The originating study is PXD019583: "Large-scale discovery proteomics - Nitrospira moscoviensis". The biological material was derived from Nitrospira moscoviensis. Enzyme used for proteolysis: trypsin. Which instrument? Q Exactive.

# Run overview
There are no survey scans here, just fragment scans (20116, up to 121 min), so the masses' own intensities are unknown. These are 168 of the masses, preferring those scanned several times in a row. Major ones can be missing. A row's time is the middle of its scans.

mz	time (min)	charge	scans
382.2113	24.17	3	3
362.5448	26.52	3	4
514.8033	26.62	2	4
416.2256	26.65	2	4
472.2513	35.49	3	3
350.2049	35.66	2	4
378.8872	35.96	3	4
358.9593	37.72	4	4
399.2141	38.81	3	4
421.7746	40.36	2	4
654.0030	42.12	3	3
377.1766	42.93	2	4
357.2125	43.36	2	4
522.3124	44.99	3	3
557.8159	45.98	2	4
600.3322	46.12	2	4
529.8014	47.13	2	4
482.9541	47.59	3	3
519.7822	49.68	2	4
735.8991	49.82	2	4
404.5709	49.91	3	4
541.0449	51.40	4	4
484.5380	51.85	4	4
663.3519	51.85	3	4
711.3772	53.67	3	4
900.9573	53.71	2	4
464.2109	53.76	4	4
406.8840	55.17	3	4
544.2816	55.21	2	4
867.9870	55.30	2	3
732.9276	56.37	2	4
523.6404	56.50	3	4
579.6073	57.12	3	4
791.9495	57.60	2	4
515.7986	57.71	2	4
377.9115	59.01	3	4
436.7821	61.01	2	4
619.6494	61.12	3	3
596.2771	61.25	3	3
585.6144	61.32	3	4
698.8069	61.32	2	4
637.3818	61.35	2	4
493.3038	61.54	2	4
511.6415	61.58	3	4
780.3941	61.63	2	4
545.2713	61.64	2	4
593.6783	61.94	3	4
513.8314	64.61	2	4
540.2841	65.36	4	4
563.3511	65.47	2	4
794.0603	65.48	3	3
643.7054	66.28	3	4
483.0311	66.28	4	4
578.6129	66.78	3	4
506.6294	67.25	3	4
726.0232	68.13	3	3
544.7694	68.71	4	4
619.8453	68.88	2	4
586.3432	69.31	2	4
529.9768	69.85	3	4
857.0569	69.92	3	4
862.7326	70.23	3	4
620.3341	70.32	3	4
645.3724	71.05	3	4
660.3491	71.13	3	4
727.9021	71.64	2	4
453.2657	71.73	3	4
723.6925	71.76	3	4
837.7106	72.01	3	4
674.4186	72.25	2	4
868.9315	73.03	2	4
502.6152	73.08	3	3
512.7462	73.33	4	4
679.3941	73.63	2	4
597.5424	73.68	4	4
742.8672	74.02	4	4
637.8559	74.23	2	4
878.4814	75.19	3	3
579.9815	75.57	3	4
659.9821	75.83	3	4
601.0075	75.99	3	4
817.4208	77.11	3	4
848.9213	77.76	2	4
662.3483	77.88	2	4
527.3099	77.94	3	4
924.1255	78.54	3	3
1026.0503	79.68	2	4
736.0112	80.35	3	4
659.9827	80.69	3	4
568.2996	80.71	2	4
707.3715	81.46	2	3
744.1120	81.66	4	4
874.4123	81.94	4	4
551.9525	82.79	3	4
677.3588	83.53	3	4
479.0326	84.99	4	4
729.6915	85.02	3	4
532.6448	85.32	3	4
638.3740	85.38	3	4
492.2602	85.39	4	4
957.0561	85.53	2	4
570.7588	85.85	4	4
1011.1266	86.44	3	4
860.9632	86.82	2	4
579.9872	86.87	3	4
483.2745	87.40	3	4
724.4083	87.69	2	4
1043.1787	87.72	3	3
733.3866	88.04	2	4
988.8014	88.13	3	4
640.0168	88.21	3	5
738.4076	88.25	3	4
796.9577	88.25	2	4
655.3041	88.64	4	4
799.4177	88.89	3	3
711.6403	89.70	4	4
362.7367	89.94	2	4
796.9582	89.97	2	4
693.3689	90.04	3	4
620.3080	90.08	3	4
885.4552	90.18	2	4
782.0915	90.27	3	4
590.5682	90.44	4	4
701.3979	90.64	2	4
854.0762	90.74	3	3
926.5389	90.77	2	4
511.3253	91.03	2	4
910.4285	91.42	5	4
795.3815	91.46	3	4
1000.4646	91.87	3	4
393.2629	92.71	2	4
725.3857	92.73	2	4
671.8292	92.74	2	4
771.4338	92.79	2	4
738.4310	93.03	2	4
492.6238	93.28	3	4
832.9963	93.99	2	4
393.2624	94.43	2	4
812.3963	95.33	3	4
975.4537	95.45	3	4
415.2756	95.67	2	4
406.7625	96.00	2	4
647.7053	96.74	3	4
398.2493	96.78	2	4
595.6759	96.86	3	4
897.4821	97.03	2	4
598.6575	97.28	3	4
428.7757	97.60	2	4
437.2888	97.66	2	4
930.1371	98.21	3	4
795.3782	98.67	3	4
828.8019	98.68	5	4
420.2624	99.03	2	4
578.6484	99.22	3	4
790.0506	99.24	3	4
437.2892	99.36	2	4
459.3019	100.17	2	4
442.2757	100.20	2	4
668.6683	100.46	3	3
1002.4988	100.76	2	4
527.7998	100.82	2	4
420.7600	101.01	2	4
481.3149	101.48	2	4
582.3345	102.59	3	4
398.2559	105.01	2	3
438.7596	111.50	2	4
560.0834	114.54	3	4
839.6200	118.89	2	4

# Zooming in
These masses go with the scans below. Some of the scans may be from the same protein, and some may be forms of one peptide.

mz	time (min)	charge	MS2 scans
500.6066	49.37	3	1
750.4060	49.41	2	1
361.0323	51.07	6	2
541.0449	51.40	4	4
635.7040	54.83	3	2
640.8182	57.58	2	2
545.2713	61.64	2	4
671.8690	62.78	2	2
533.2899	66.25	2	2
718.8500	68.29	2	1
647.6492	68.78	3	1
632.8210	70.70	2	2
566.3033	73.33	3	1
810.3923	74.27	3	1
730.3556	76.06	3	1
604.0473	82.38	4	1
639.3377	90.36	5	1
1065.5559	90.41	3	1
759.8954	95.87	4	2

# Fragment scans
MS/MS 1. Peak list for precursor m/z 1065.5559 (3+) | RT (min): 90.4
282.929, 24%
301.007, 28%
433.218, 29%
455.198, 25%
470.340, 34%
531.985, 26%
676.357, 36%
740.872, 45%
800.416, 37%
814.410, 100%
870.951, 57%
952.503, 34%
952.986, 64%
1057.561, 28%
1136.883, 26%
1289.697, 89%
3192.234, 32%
Fragment matches:
  1289.697 y12
  433.218 b3 +RFE
  676.357 b11^2
  740.872 b12^2 +E
  814.410 b13^2 +F
  870.951 b14^2 +L
  952.503 b15^2 +Y
  1057.561 b17^2 +PL
  800.416 b6-H2O
Candidate: RFEEQKPISVHEFLYPLVQGYDSVALK picked at isotope +2
Probability correct: 90%

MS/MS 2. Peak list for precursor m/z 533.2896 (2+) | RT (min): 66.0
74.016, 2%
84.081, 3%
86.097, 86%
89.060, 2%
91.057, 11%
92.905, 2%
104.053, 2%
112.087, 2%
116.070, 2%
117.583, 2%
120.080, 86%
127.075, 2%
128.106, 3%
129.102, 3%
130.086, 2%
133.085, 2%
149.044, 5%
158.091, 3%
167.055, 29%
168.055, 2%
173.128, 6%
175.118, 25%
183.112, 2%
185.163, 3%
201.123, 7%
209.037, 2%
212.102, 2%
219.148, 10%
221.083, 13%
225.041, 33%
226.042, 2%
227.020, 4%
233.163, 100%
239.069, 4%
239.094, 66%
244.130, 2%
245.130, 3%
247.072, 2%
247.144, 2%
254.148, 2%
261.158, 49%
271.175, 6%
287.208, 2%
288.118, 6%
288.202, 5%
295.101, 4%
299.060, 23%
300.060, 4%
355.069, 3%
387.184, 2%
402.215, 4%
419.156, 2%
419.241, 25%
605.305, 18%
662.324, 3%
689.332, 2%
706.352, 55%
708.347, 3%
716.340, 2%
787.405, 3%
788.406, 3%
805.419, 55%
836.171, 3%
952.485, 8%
Fragment matches:
  175.118 y1 +R
  288.202 y2 +L
  419.241 y3 +M
  605.305 y5 +AD
  706.352 y6 +T
  805.419 y7 +V
  952.485 y8 +F
  261.158 b2 +LF
  158.091 y1-NH3
  271.175 y2-NH3
  402.215 y3-NH3
  689.332 y6-NH3
  787.405 y7-H2O
  233.163 a2
  173.128 internal-VT-CO
  183.112 internal-VT-H2O
  201.123 internal-VT
  219.148 internal-FV-CO
  245.130 internal-ML
  247.072 internal-DM
  247.144 internal-FV
  288.118 internal-TAD
  387.184 internal-VTAD
  419.156 internal-TADM
  86.097 L/I immonium
  104.053 M immonium
  112.087 R-NH3 immonium
  120.080 F immonium
Candidate: LFVTADMLR
Probability correct: 99%

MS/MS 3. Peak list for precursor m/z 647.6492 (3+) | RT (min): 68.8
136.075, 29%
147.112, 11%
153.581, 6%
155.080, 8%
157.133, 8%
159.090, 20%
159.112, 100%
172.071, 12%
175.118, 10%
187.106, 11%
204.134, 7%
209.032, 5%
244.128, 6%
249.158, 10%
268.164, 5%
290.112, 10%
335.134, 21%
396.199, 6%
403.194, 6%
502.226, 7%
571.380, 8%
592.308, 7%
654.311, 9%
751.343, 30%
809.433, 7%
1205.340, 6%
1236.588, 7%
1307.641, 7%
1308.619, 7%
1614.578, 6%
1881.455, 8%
Fragment matches:
  147.112 y1 +K
  204.134 y2 +G
  751.343 y7
  1236.588 y11
  1307.641 y12 +A
  654.311 y12^2
  187.106 b2 +SV
  244.128 b3 +G
  159.112 a2
  155.080 internal-PG
  172.071 internal-GN
  335.134 internal-GNY
  136.075 Y immonium
Candidate: SVGNYIALEDKPGDMFGK
Probability correct: 90%

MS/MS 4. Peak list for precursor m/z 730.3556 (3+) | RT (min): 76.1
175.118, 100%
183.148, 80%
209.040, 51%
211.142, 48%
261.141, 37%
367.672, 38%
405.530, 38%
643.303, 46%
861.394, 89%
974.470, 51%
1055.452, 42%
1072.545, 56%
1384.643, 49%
Fragment matches:
  175.118 y1 +R
  643.303 y5
  861.394 y7 +FA
  974.470 y8 +L
Candidate: QLHAYVDSGFPLFAAMHER
Probability correct: 60%
Other contenders: another sequence or form - 40%

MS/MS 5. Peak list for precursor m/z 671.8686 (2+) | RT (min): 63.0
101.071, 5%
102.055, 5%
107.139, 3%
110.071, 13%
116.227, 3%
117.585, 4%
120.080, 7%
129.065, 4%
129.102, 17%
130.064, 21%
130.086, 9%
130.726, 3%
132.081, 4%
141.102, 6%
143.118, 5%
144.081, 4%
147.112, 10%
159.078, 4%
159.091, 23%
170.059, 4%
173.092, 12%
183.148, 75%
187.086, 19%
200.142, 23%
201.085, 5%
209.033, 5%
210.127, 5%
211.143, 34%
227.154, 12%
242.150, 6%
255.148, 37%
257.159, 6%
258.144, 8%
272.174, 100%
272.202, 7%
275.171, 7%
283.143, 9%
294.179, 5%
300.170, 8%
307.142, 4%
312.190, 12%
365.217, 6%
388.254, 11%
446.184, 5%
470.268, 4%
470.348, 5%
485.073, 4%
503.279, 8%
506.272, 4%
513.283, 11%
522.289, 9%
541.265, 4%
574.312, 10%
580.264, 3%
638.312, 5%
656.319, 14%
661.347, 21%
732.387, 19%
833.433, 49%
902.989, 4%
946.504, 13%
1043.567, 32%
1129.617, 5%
Fragment matches:
  147.112 y1 +K
  275.171 y2 +Q
  388.254 y3 +L
  503.279 y4 +D
  574.312 y5 +A
  661.347 y6 +S
  732.387 y7 +A
  833.433 y8 +T
  946.504 y9 +L
  1043.567 y10 +P
  522.289 y10^2
  300.170 b2 +WI
  129.102 y1-H2O
  130.086 y1-NH3
  257.159 y2-H2O
  258.144 y2-NH3
  513.283 y10-H2O^2
  272.174 a2
  173.092 internal-TA
  183.148 internal-IP-CO
  211.143 internal-IP
  242.150 internal-LQ
  294.179 internal-PLT-H2O
  312.190 internal-PLT
  101.071 Q immonium
  159.091 W immonium
Candidate: WIPLTASADLQK
Probability correct: 99%

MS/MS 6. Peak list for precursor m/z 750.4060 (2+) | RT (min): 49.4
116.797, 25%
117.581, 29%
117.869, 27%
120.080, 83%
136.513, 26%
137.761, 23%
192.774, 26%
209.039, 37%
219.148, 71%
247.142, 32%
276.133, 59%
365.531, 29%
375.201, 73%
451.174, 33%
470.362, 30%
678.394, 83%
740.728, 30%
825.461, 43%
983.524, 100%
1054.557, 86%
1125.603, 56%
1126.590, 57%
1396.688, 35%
Fragment matches:
  678.394 y6
  825.461 y7 +F
  983.524 y9 +GT
  1054.557 y10 +A
  1125.603 y11 +A
  247.142 b2 +VF
  375.201 b3 +Q
  219.148 a2
  276.133 internal-FQ
  120.080 F immonium
Candidate: VFQAAGTFPVHVAR
Probability correct: 90%

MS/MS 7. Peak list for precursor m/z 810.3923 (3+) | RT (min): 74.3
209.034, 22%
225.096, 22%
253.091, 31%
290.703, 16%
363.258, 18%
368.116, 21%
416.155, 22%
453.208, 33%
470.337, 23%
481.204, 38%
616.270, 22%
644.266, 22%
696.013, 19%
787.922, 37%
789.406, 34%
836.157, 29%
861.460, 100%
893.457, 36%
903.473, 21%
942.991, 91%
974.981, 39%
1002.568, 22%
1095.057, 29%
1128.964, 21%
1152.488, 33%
Fragment matches:
  903.473 y9
  893.457 y16^2
  974.981 y17^2 +Y
  696.013 y18^3 +H
  481.204 b4
  644.266 b5 +Y
  861.460 y16-CH4SO^2
  942.991 y17-CH4SO^2
  453.208 a4
  616.270 a5
  368.116 internal-DDH
  416.155 internal-DHY
Candidate: LDDHYFGYM[Oxidation]VLRPTGMATIGR
Probability correct: 55%
Other contenders: another sequence or form - 45%

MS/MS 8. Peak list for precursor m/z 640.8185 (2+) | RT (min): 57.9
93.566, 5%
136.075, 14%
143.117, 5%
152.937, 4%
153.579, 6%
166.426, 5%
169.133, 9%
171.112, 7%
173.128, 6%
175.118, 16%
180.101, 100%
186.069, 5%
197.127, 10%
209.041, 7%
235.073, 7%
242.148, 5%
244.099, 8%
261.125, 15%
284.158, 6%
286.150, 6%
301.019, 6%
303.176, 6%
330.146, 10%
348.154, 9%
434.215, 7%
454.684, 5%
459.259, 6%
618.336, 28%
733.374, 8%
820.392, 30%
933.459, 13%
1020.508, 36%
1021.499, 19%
Fragment matches:
  175.118 y1 +R
  303.176 y2 +Q
  434.215 y3 +M
  618.336 y5 +AL
  820.392 y7 +SD
  1020.508 y9 +SI
  261.125 b2 +LM[Oxidation]
  348.154 b3 +S
  286.150 y2-NH3
  197.127 b2-CH4SO
  284.158 b3-CH4SO
  330.146 b3-H2O
Candidate: LM[Oxidation]SISDALMQR
Probability correct: 99%

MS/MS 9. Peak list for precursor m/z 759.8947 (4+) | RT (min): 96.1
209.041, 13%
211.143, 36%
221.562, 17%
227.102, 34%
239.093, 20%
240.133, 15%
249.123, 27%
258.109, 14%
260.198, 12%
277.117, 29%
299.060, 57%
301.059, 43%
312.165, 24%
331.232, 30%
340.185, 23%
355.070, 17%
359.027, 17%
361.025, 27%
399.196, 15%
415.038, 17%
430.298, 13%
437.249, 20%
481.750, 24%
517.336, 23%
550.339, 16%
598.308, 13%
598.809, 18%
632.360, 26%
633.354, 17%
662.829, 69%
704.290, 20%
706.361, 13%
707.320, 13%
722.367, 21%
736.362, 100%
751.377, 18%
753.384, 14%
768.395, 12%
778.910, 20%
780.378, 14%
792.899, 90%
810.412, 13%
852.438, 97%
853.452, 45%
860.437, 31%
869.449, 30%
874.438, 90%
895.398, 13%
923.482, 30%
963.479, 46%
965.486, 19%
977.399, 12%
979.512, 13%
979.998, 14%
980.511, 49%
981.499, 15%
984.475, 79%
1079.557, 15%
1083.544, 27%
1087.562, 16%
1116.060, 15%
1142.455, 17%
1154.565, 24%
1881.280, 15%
Fragment matches:
  260.198 y2 +LK
  331.232 y3 +A
  430.298 y4 +V
  517.336 y5 +S
  632.360 y6 +D
  852.438 y8 +GY
  980.511 y9 +Q
  1079.557 y10 +V
  722.367 y19^3
  277.117 b2 +FE
  598.308 b10^2
  662.829 b11^2 +E
  736.362 b12^2 +F
  792.899 b13^2 +L
  874.438 b14^2 +Y
  979.512 b16^2 +PL
  963.479 y9-NH3
  481.750 y9-H2O^2
  981.499 y17-NH3^2
  249.123 a2
  211.143 internal-PI
  258.109 internal-EQ
  437.249 internal-ISVH
  598.809 b10^2 M+1
Candidate: FEEQKPISVHEFLYPLVQGYDSVALK
Probability correct: 99%

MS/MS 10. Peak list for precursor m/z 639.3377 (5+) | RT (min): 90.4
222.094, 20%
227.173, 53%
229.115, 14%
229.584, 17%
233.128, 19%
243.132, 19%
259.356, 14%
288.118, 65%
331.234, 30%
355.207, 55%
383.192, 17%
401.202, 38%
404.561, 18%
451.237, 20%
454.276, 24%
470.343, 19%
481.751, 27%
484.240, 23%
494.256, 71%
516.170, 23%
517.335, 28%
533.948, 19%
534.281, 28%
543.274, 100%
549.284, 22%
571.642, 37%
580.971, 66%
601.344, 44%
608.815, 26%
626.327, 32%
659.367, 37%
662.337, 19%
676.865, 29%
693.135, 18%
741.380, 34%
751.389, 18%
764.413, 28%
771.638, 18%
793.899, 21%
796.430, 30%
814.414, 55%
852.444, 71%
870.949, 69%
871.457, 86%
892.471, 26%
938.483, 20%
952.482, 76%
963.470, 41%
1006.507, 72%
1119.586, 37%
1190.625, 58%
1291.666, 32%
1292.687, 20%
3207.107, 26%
Against scan 9, the neutral mass is about 156.10 Da heavier. The peaks in common include scan 9's y3, y5 and y8. Moved by the same mass, divided by the ion's charge: scan 9's b12^2 to 814.414 (b13^2 here), b13^2 to 870.949 (b14^2 here), b14^2 to 952.482 (b15^2 here).
Fragment matches:
  331.234 y3 +ALK
  517.335 y5 +SV
  852.444 y8 +GYD
  451.237 b11^3
  494.256 b12^3 +E
  814.414 b13^2 +F
  543.274 b13^3
  870.949 b14^2 +L
  580.971 b14^3
  952.482 b15^2 +Y
  963.470 y9-NH3
  481.751 y9-H2O^2
  401.202 b6-NH3^2
  549.284 b9-H2O^2
  1190.625 b20-H2O^2
  871.457 b14^2 M+1
Candidate: RFEEQKPISVHEFLYPLVQGYDSVALK
Probability correct: 90%
Looks chimeric with: ILTADLTAINQYFVHAK [z=3] - b2 227.173, y3 355.207, y4 454.276, y5 601.344, y8 1006.507, y9 1119.586, y11 1291.666

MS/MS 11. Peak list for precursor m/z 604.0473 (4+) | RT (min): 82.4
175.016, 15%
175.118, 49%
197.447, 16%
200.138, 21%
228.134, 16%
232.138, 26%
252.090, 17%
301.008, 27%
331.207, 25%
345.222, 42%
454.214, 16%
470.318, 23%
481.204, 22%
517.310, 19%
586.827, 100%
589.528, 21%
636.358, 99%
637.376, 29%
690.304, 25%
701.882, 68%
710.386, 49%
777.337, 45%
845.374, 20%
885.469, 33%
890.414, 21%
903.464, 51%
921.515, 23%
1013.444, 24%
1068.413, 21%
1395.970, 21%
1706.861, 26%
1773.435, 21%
Fragment matches:
  175.118 y1 +R
  232.138 y2 +G
  345.222 y3 +I
  517.310 y5 +AT
  903.464 y9
  586.827 y11^2 +LR
  636.358 y12^2 +V
  701.882 y13^2 +M
  885.469 y16^2 +FGY
  481.204 b4
Candidate: LDDHYFGYMVLRPTGMATIGR
Probability correct: 99%

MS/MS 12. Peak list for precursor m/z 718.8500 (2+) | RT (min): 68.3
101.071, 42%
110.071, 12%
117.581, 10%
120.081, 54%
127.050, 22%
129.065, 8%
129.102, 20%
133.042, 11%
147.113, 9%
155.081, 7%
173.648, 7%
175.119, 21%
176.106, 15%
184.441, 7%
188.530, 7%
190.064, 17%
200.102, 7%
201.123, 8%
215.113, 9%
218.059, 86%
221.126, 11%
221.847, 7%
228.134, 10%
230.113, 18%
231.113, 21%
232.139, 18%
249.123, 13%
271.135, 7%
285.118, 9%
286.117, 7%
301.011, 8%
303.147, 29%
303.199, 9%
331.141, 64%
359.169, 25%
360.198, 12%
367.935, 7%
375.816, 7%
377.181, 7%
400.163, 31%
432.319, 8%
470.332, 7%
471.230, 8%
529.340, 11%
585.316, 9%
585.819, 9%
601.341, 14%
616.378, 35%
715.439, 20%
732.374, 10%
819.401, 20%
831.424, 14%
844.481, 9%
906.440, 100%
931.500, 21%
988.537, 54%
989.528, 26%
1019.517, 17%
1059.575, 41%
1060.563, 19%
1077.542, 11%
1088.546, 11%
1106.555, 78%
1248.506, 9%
Fragment matches:
  175.119 y1 +R
  232.139 y2 +G
  360.198 y3 +Q
  601.341 y5 +LQ
  732.374 y6 +M
  819.401 y7 +S
  906.440 y8 +S
  1019.517 y9 +I
  1106.555 y10 +S
  218.059 b2 +C[Carbamidomethyl]G
  331.141 b3 +I
  215.113 y2-NH3
  471.230 y4-NH3
  1088.546 y10-H2O
  400.163 b4-H2O
  133.042 a1
  190.064 a2
  303.147 a3
  201.123 internal-IS
  101.071 Q immonium
Candidate: C[Carbamidomethyl]GISISSMLQQGR
Probability correct: 99%

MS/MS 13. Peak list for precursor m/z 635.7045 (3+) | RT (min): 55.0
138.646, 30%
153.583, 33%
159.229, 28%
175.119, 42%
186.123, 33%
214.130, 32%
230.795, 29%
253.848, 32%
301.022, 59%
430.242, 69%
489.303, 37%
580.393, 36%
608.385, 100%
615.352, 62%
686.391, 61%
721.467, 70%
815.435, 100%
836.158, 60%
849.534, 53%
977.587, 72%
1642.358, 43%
Fragment matches:
  175.119 y1 +R
  430.242 y4 +PGT
  615.352 y6 +GK
  686.391 y7 +A
  815.435 y8 +E
  214.130 b2 +GR
  608.385 b6
  721.467 b7 +L
  849.534 b8 +Q
  977.587 b9 +Q
  489.303 b9^2
  580.393 a6
  186.123 internal-GK
Candidate: GRPIALLQQIEAGKPGTR
Probability correct: 99%

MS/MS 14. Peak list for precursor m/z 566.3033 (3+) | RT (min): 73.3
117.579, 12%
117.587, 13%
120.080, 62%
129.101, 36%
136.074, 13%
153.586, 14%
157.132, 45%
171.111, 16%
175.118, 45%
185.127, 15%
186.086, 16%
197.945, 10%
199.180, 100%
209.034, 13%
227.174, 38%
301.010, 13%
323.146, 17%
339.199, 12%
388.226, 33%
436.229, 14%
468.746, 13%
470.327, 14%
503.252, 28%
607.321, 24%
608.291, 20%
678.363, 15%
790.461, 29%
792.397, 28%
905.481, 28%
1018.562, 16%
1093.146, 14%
Fragment matches:
  175.118 y1 +R
  388.226 y4 +AAA
  503.252 y5 +D
  608.291 y11^2
  185.127 b2 +AL
  157.132 a2
  120.080 F immonium
Candidate: ALLALHGEELFDAAAR
Probability correct: 90%

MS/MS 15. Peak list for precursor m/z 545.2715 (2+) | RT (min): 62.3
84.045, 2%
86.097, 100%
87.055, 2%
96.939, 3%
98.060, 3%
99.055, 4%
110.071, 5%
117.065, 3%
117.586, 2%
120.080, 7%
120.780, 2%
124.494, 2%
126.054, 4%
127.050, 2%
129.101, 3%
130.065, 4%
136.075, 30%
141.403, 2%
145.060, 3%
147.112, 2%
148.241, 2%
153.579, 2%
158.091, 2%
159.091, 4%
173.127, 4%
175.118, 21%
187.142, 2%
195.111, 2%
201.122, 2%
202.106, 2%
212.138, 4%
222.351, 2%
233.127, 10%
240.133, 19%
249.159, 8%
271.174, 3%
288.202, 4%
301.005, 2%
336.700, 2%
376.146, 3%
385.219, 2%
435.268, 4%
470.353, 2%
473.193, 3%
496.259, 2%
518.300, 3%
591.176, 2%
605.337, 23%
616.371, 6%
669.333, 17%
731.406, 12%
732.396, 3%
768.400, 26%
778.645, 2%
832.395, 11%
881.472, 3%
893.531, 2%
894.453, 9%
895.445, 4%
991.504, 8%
Fragment matches:
  175.118 y1 +R
  288.202 y2 +I
  435.268 y3 +F
  669.333 y5 +SM[Oxidation]
  832.395 y6 +Y
  145.060 b2 +GS
  158.091 y1-NH3
  271.174 y2-NH3
  605.337 y5-CH4SO
  768.400 y6-CH4SO
  127.050 b2-H2O
  240.133 b3-H2O
  117.065 a2
  173.127 internal-SL-CO
  201.122 internal-SL
  86.097 L/I immonium
  120.080 F immonium
  136.075 Y immonium
Candidate: GSLYSM[Oxidation]FIR
Probability correct: 99%

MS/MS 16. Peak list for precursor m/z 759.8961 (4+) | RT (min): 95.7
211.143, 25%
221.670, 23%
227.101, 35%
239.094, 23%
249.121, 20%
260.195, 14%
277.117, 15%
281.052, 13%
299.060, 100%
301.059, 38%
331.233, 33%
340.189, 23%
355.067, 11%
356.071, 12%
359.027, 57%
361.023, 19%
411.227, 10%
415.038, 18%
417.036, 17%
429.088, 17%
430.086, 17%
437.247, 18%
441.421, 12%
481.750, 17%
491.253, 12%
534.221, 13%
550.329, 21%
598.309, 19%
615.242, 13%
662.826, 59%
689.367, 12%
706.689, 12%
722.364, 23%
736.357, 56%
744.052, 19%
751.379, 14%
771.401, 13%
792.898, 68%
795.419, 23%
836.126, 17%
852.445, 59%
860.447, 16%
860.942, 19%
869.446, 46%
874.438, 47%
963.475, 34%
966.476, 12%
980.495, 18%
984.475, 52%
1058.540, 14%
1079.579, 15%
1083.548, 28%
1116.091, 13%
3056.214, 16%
The same precursor as scan 9 and at about the same time. Recurring here: scan 9's b12^2, b13^2, b14^2, y2, y3, y8, y9 and y10.
Fragment matches:
  260.195 y2 +LK
  331.233 y3 +A
  795.419 y7
  852.445 y8 +G
  980.495 y9 +Q
  1079.579 y10 +V
  277.117 b2 +FE
  534.221 b4 +EQ
  1058.540 b9
  598.309 b10^2 +H
  662.826 b11^2 +E
  736.357 b12^2 +F
  491.253 b12^3
  792.898 b13^2 +L
  874.438 b14^2 +Y
  963.475 y9-NH3
  481.750 y9-H2O^2
  249.121 a2
  437.247 internal-ISVH
Candidate: FEEQKPISVHEFLYPLVQGYDSVALK
Probability correct: 99%

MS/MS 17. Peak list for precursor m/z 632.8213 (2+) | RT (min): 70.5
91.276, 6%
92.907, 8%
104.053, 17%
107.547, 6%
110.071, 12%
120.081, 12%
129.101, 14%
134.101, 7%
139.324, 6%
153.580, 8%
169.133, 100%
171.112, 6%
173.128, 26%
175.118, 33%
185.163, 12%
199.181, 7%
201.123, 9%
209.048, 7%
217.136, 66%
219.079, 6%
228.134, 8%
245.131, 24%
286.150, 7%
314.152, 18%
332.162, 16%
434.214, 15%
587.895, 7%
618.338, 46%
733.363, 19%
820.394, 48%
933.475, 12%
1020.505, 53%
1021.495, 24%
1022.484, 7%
Relative to scan 8, the neutral mass is about 15.99 Da lighter. The peaks in common include that scan's y1, y3, y5, y7 and y9. Shifted by that mass: scan 8's b2 to 245.131, b3 to 332.162.
Fragment matches:
  175.118 y1 +R
  434.214 y3 +MQ
  618.338 y5 +AL
  733.363 y6 +D
  820.394 y7 +S
  933.475 y8 +I
  1020.505 y9 +S
  245.131 b2 +LM
  332.162 b3 +S
  286.150 y2-NH3
  314.152 b3-H2O
  217.136 a2
  173.128 internal-SI-CO
  201.123 internal-SI
  219.079 internal-MS
  104.053 M immonium
Candidate: LMSISDALMQR
Probability correct: 99%

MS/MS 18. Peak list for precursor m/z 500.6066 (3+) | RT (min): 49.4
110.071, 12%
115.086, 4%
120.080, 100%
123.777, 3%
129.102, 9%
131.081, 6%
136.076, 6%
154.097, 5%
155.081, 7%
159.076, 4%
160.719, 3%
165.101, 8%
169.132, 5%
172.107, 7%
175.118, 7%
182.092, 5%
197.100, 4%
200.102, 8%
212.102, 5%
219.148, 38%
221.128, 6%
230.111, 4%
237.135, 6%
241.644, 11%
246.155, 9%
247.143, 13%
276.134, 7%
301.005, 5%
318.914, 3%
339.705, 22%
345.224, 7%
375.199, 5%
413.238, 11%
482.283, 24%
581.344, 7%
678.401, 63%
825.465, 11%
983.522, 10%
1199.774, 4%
Same neutral mass as scan 6, at another charge and at about the same time. Recurring here: that scan's b2, b3, y6 and y7.
Fragment matches:
  175.118 y1 +R
  246.155 y2 +A
  345.224 y3 +V
  482.283 y4 +H
  241.644 y4^2
  581.344 y5 +V
  678.401 y6 +P
  339.705 y6^2
  825.465 y7 +F
  413.238 y7^2
  247.143 b2 +VF
  375.199 b3 +Q
  219.148 a2
  131.081 internal-GT-CO
  159.076 internal-GT
  172.107 internal-QA-CO
  200.102 internal-QA
  212.102 internal-AGT-H2O
  230.111 internal-AGT
  237.135 internal-VH
  276.134 internal-FQ
  110.071 H immonium
  120.080 F immonium
Candidate: VFQAAGTFPVHVAR
Probability correct: 99%

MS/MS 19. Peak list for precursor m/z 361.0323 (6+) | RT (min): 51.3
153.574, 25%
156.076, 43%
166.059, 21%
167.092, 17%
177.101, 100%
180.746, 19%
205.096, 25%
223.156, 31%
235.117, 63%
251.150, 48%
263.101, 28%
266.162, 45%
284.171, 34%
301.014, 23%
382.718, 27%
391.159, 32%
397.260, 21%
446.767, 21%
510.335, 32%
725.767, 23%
Fragment matches:
  284.171 y2 +HK
  397.260 y3 +I
  510.335 y4 +L
  391.159 b4
  266.162 y2-H2O
Candidate: AGFDPTAPHLHLGHTVLIHK
Probability correct: 60%
Other contenders: another sequence or form - 40%

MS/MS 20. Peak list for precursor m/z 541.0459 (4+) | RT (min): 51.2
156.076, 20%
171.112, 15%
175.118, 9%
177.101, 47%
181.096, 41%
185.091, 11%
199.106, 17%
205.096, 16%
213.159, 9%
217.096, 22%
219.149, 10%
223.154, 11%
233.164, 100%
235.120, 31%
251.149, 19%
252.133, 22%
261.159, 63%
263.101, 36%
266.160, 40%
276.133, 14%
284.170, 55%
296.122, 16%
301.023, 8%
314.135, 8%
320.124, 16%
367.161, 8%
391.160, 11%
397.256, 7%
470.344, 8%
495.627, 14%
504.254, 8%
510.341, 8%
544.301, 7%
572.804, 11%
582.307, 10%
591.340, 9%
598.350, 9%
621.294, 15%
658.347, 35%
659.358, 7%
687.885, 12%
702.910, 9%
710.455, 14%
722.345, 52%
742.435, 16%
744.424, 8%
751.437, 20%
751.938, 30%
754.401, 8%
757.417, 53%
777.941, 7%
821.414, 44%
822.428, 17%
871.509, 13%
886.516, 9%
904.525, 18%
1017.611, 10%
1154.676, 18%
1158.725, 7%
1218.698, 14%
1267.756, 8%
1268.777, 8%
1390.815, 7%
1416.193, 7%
Fragment matches:
  284.170 y2 +HK
  397.256 y3 +I
  510.341 y4 +L
  710.455 y6 +TV
  904.525 y8 +GH
  1017.611 y9 +L
  1154.676 y10 +H
  1267.756 y11 +L
  702.910 y12^2 +H
  751.437 y13^2 +P
  276.133 b3 +AGF
  391.160 b4 +D
  504.254 b10^2
  266.160 y2-H2O
  886.516 y8-H2O
  742.435 y13-H2O^2
  777.941 y14-H2O^2
  751.938 y13^2 M+1
Candidate: AGFDPTAPHLHLGHTVLIHK
Probability correct: 99%

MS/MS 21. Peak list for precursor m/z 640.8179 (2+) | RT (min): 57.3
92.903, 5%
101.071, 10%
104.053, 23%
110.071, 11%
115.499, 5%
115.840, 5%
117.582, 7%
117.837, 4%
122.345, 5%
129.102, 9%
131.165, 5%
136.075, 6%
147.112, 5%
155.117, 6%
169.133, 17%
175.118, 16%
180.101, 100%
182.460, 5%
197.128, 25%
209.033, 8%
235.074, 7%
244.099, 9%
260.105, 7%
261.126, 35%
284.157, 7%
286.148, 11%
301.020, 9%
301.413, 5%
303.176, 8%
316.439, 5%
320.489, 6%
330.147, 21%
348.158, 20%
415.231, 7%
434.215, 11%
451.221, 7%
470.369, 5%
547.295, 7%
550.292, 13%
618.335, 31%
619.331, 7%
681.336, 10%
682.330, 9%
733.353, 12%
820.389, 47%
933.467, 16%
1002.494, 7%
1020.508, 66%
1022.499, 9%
Same precursor as scan 8. The peaks in common include scan 8's b2, b3, y1, y2, y3, y5, y7 and y9.
Fragment matches:
  175.118 y1 +R
  303.176 y2 +Q
  434.215 y3 +M
  547.295 y4 +L
  618.335 y5 +A
  733.353 y6 +D
  820.389 y7 +S
  933.467 y8 +I
  1020.508 y9 +S
  261.126 b2 +LM[Oxidation]
  348.158 b3 +S
  286.148 y2-NH3
  1002.494 y9-H2O
  197.128 b2-CH4SO
  284.157 b3-CH4SO
  330.147 b3-H2O
  235.074 internal-M[Oxidation]S
  260.105 internal-MQ
  101.071 Q immonium
  104.053 M immonium
Candidate: LM[Oxidation]SISDALMQR
Probability correct: 99%

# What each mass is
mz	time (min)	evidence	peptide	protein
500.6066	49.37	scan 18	VFQAAGTFPVHVAR	Uncharacterized protein (A0A0K2GJS9)
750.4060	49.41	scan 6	VFQAAGTFPVHVAR	Uncharacterized protein (A0A0K2GJS9)
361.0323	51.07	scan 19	AGFDPTAPHLHLGHTVLIHK (uncertain)	tyrS, if the peptide is right
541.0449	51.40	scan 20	AGFDPTAPHLHLGHTVLIHK	tyrS
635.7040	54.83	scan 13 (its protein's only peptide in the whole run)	GRPIALLQQIEAGKPGTR	Antitoxin (A0A0K2GFD6) (rests on one peptide)
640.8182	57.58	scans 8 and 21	LM[Oxidation]SISDALMQR	tyrS
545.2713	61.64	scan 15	GSLYSM[Oxidation]FIR	Uncharacterized protein (A0A0K2GJ68)
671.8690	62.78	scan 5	WIPLTASADLQK	Uncharacterized protein (A0A0K2GJS9)
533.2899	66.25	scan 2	LFVTADMLR	tyrS
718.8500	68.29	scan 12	C[Carbamidomethyl]GISISSMLQQGR	hom
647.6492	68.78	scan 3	SVGNYIALEDKPGDMFGK	tyrS
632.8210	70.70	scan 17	LMSISDALMQR	tyrS
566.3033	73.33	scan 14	ALLALHGEELFDAAAR	hom
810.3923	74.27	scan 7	LDDHYFGYM[Oxidation]VLRPTGMATIGR (uncertain)	Uncharacterized protein (A0A0K2GJS9), if the peptide is right
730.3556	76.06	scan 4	QLHAYVDSGFPLFAAMHER (uncertain)	Uncharacterized protein (A0A0K2GJS9), if the peptide is right
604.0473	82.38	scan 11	LDDHYFGYMVLRPTGMATIGR	Uncharacterized protein (A0A0K2GJS9)
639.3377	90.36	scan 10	RFEEQKPISVHEFLYPLVQGYDSVALK	tyrS
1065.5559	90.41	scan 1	RFEEQKPISVHEFLYPLVQGYDSVALK picked at isotope +2	tyrS
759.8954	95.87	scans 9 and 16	FEEQKPISVHEFLYPLVQGYDSVALK	tyrS

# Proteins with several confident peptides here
- Scans 1, 2, 3, 8, 9, 10, 16, 17, 20 and 21: 6 peptides of Tyrosine--tRNA ligase (tyrS, A0A0K2GCB0). These scans cover residues 42-61, 159-185, 234-262 and 325-333 of its 403 residues. Scan 19 may belong here too.
- Scans 5, 6, 11 and 18: 3 peptides of Uncharacterized protein (NITMOv2_4842, A0A0K2GJS9). These scans cover residues 5-16, 101-121 and 220-233 of its 490 residues. Scans 4 and 7 may belong here too.
- Scans 12 and 14: 2 peptides of Homoserine dehydrogenase (hom, A0A0K2GJN8). These scans cover residues 107-122 and 378-390 of its 437 residues.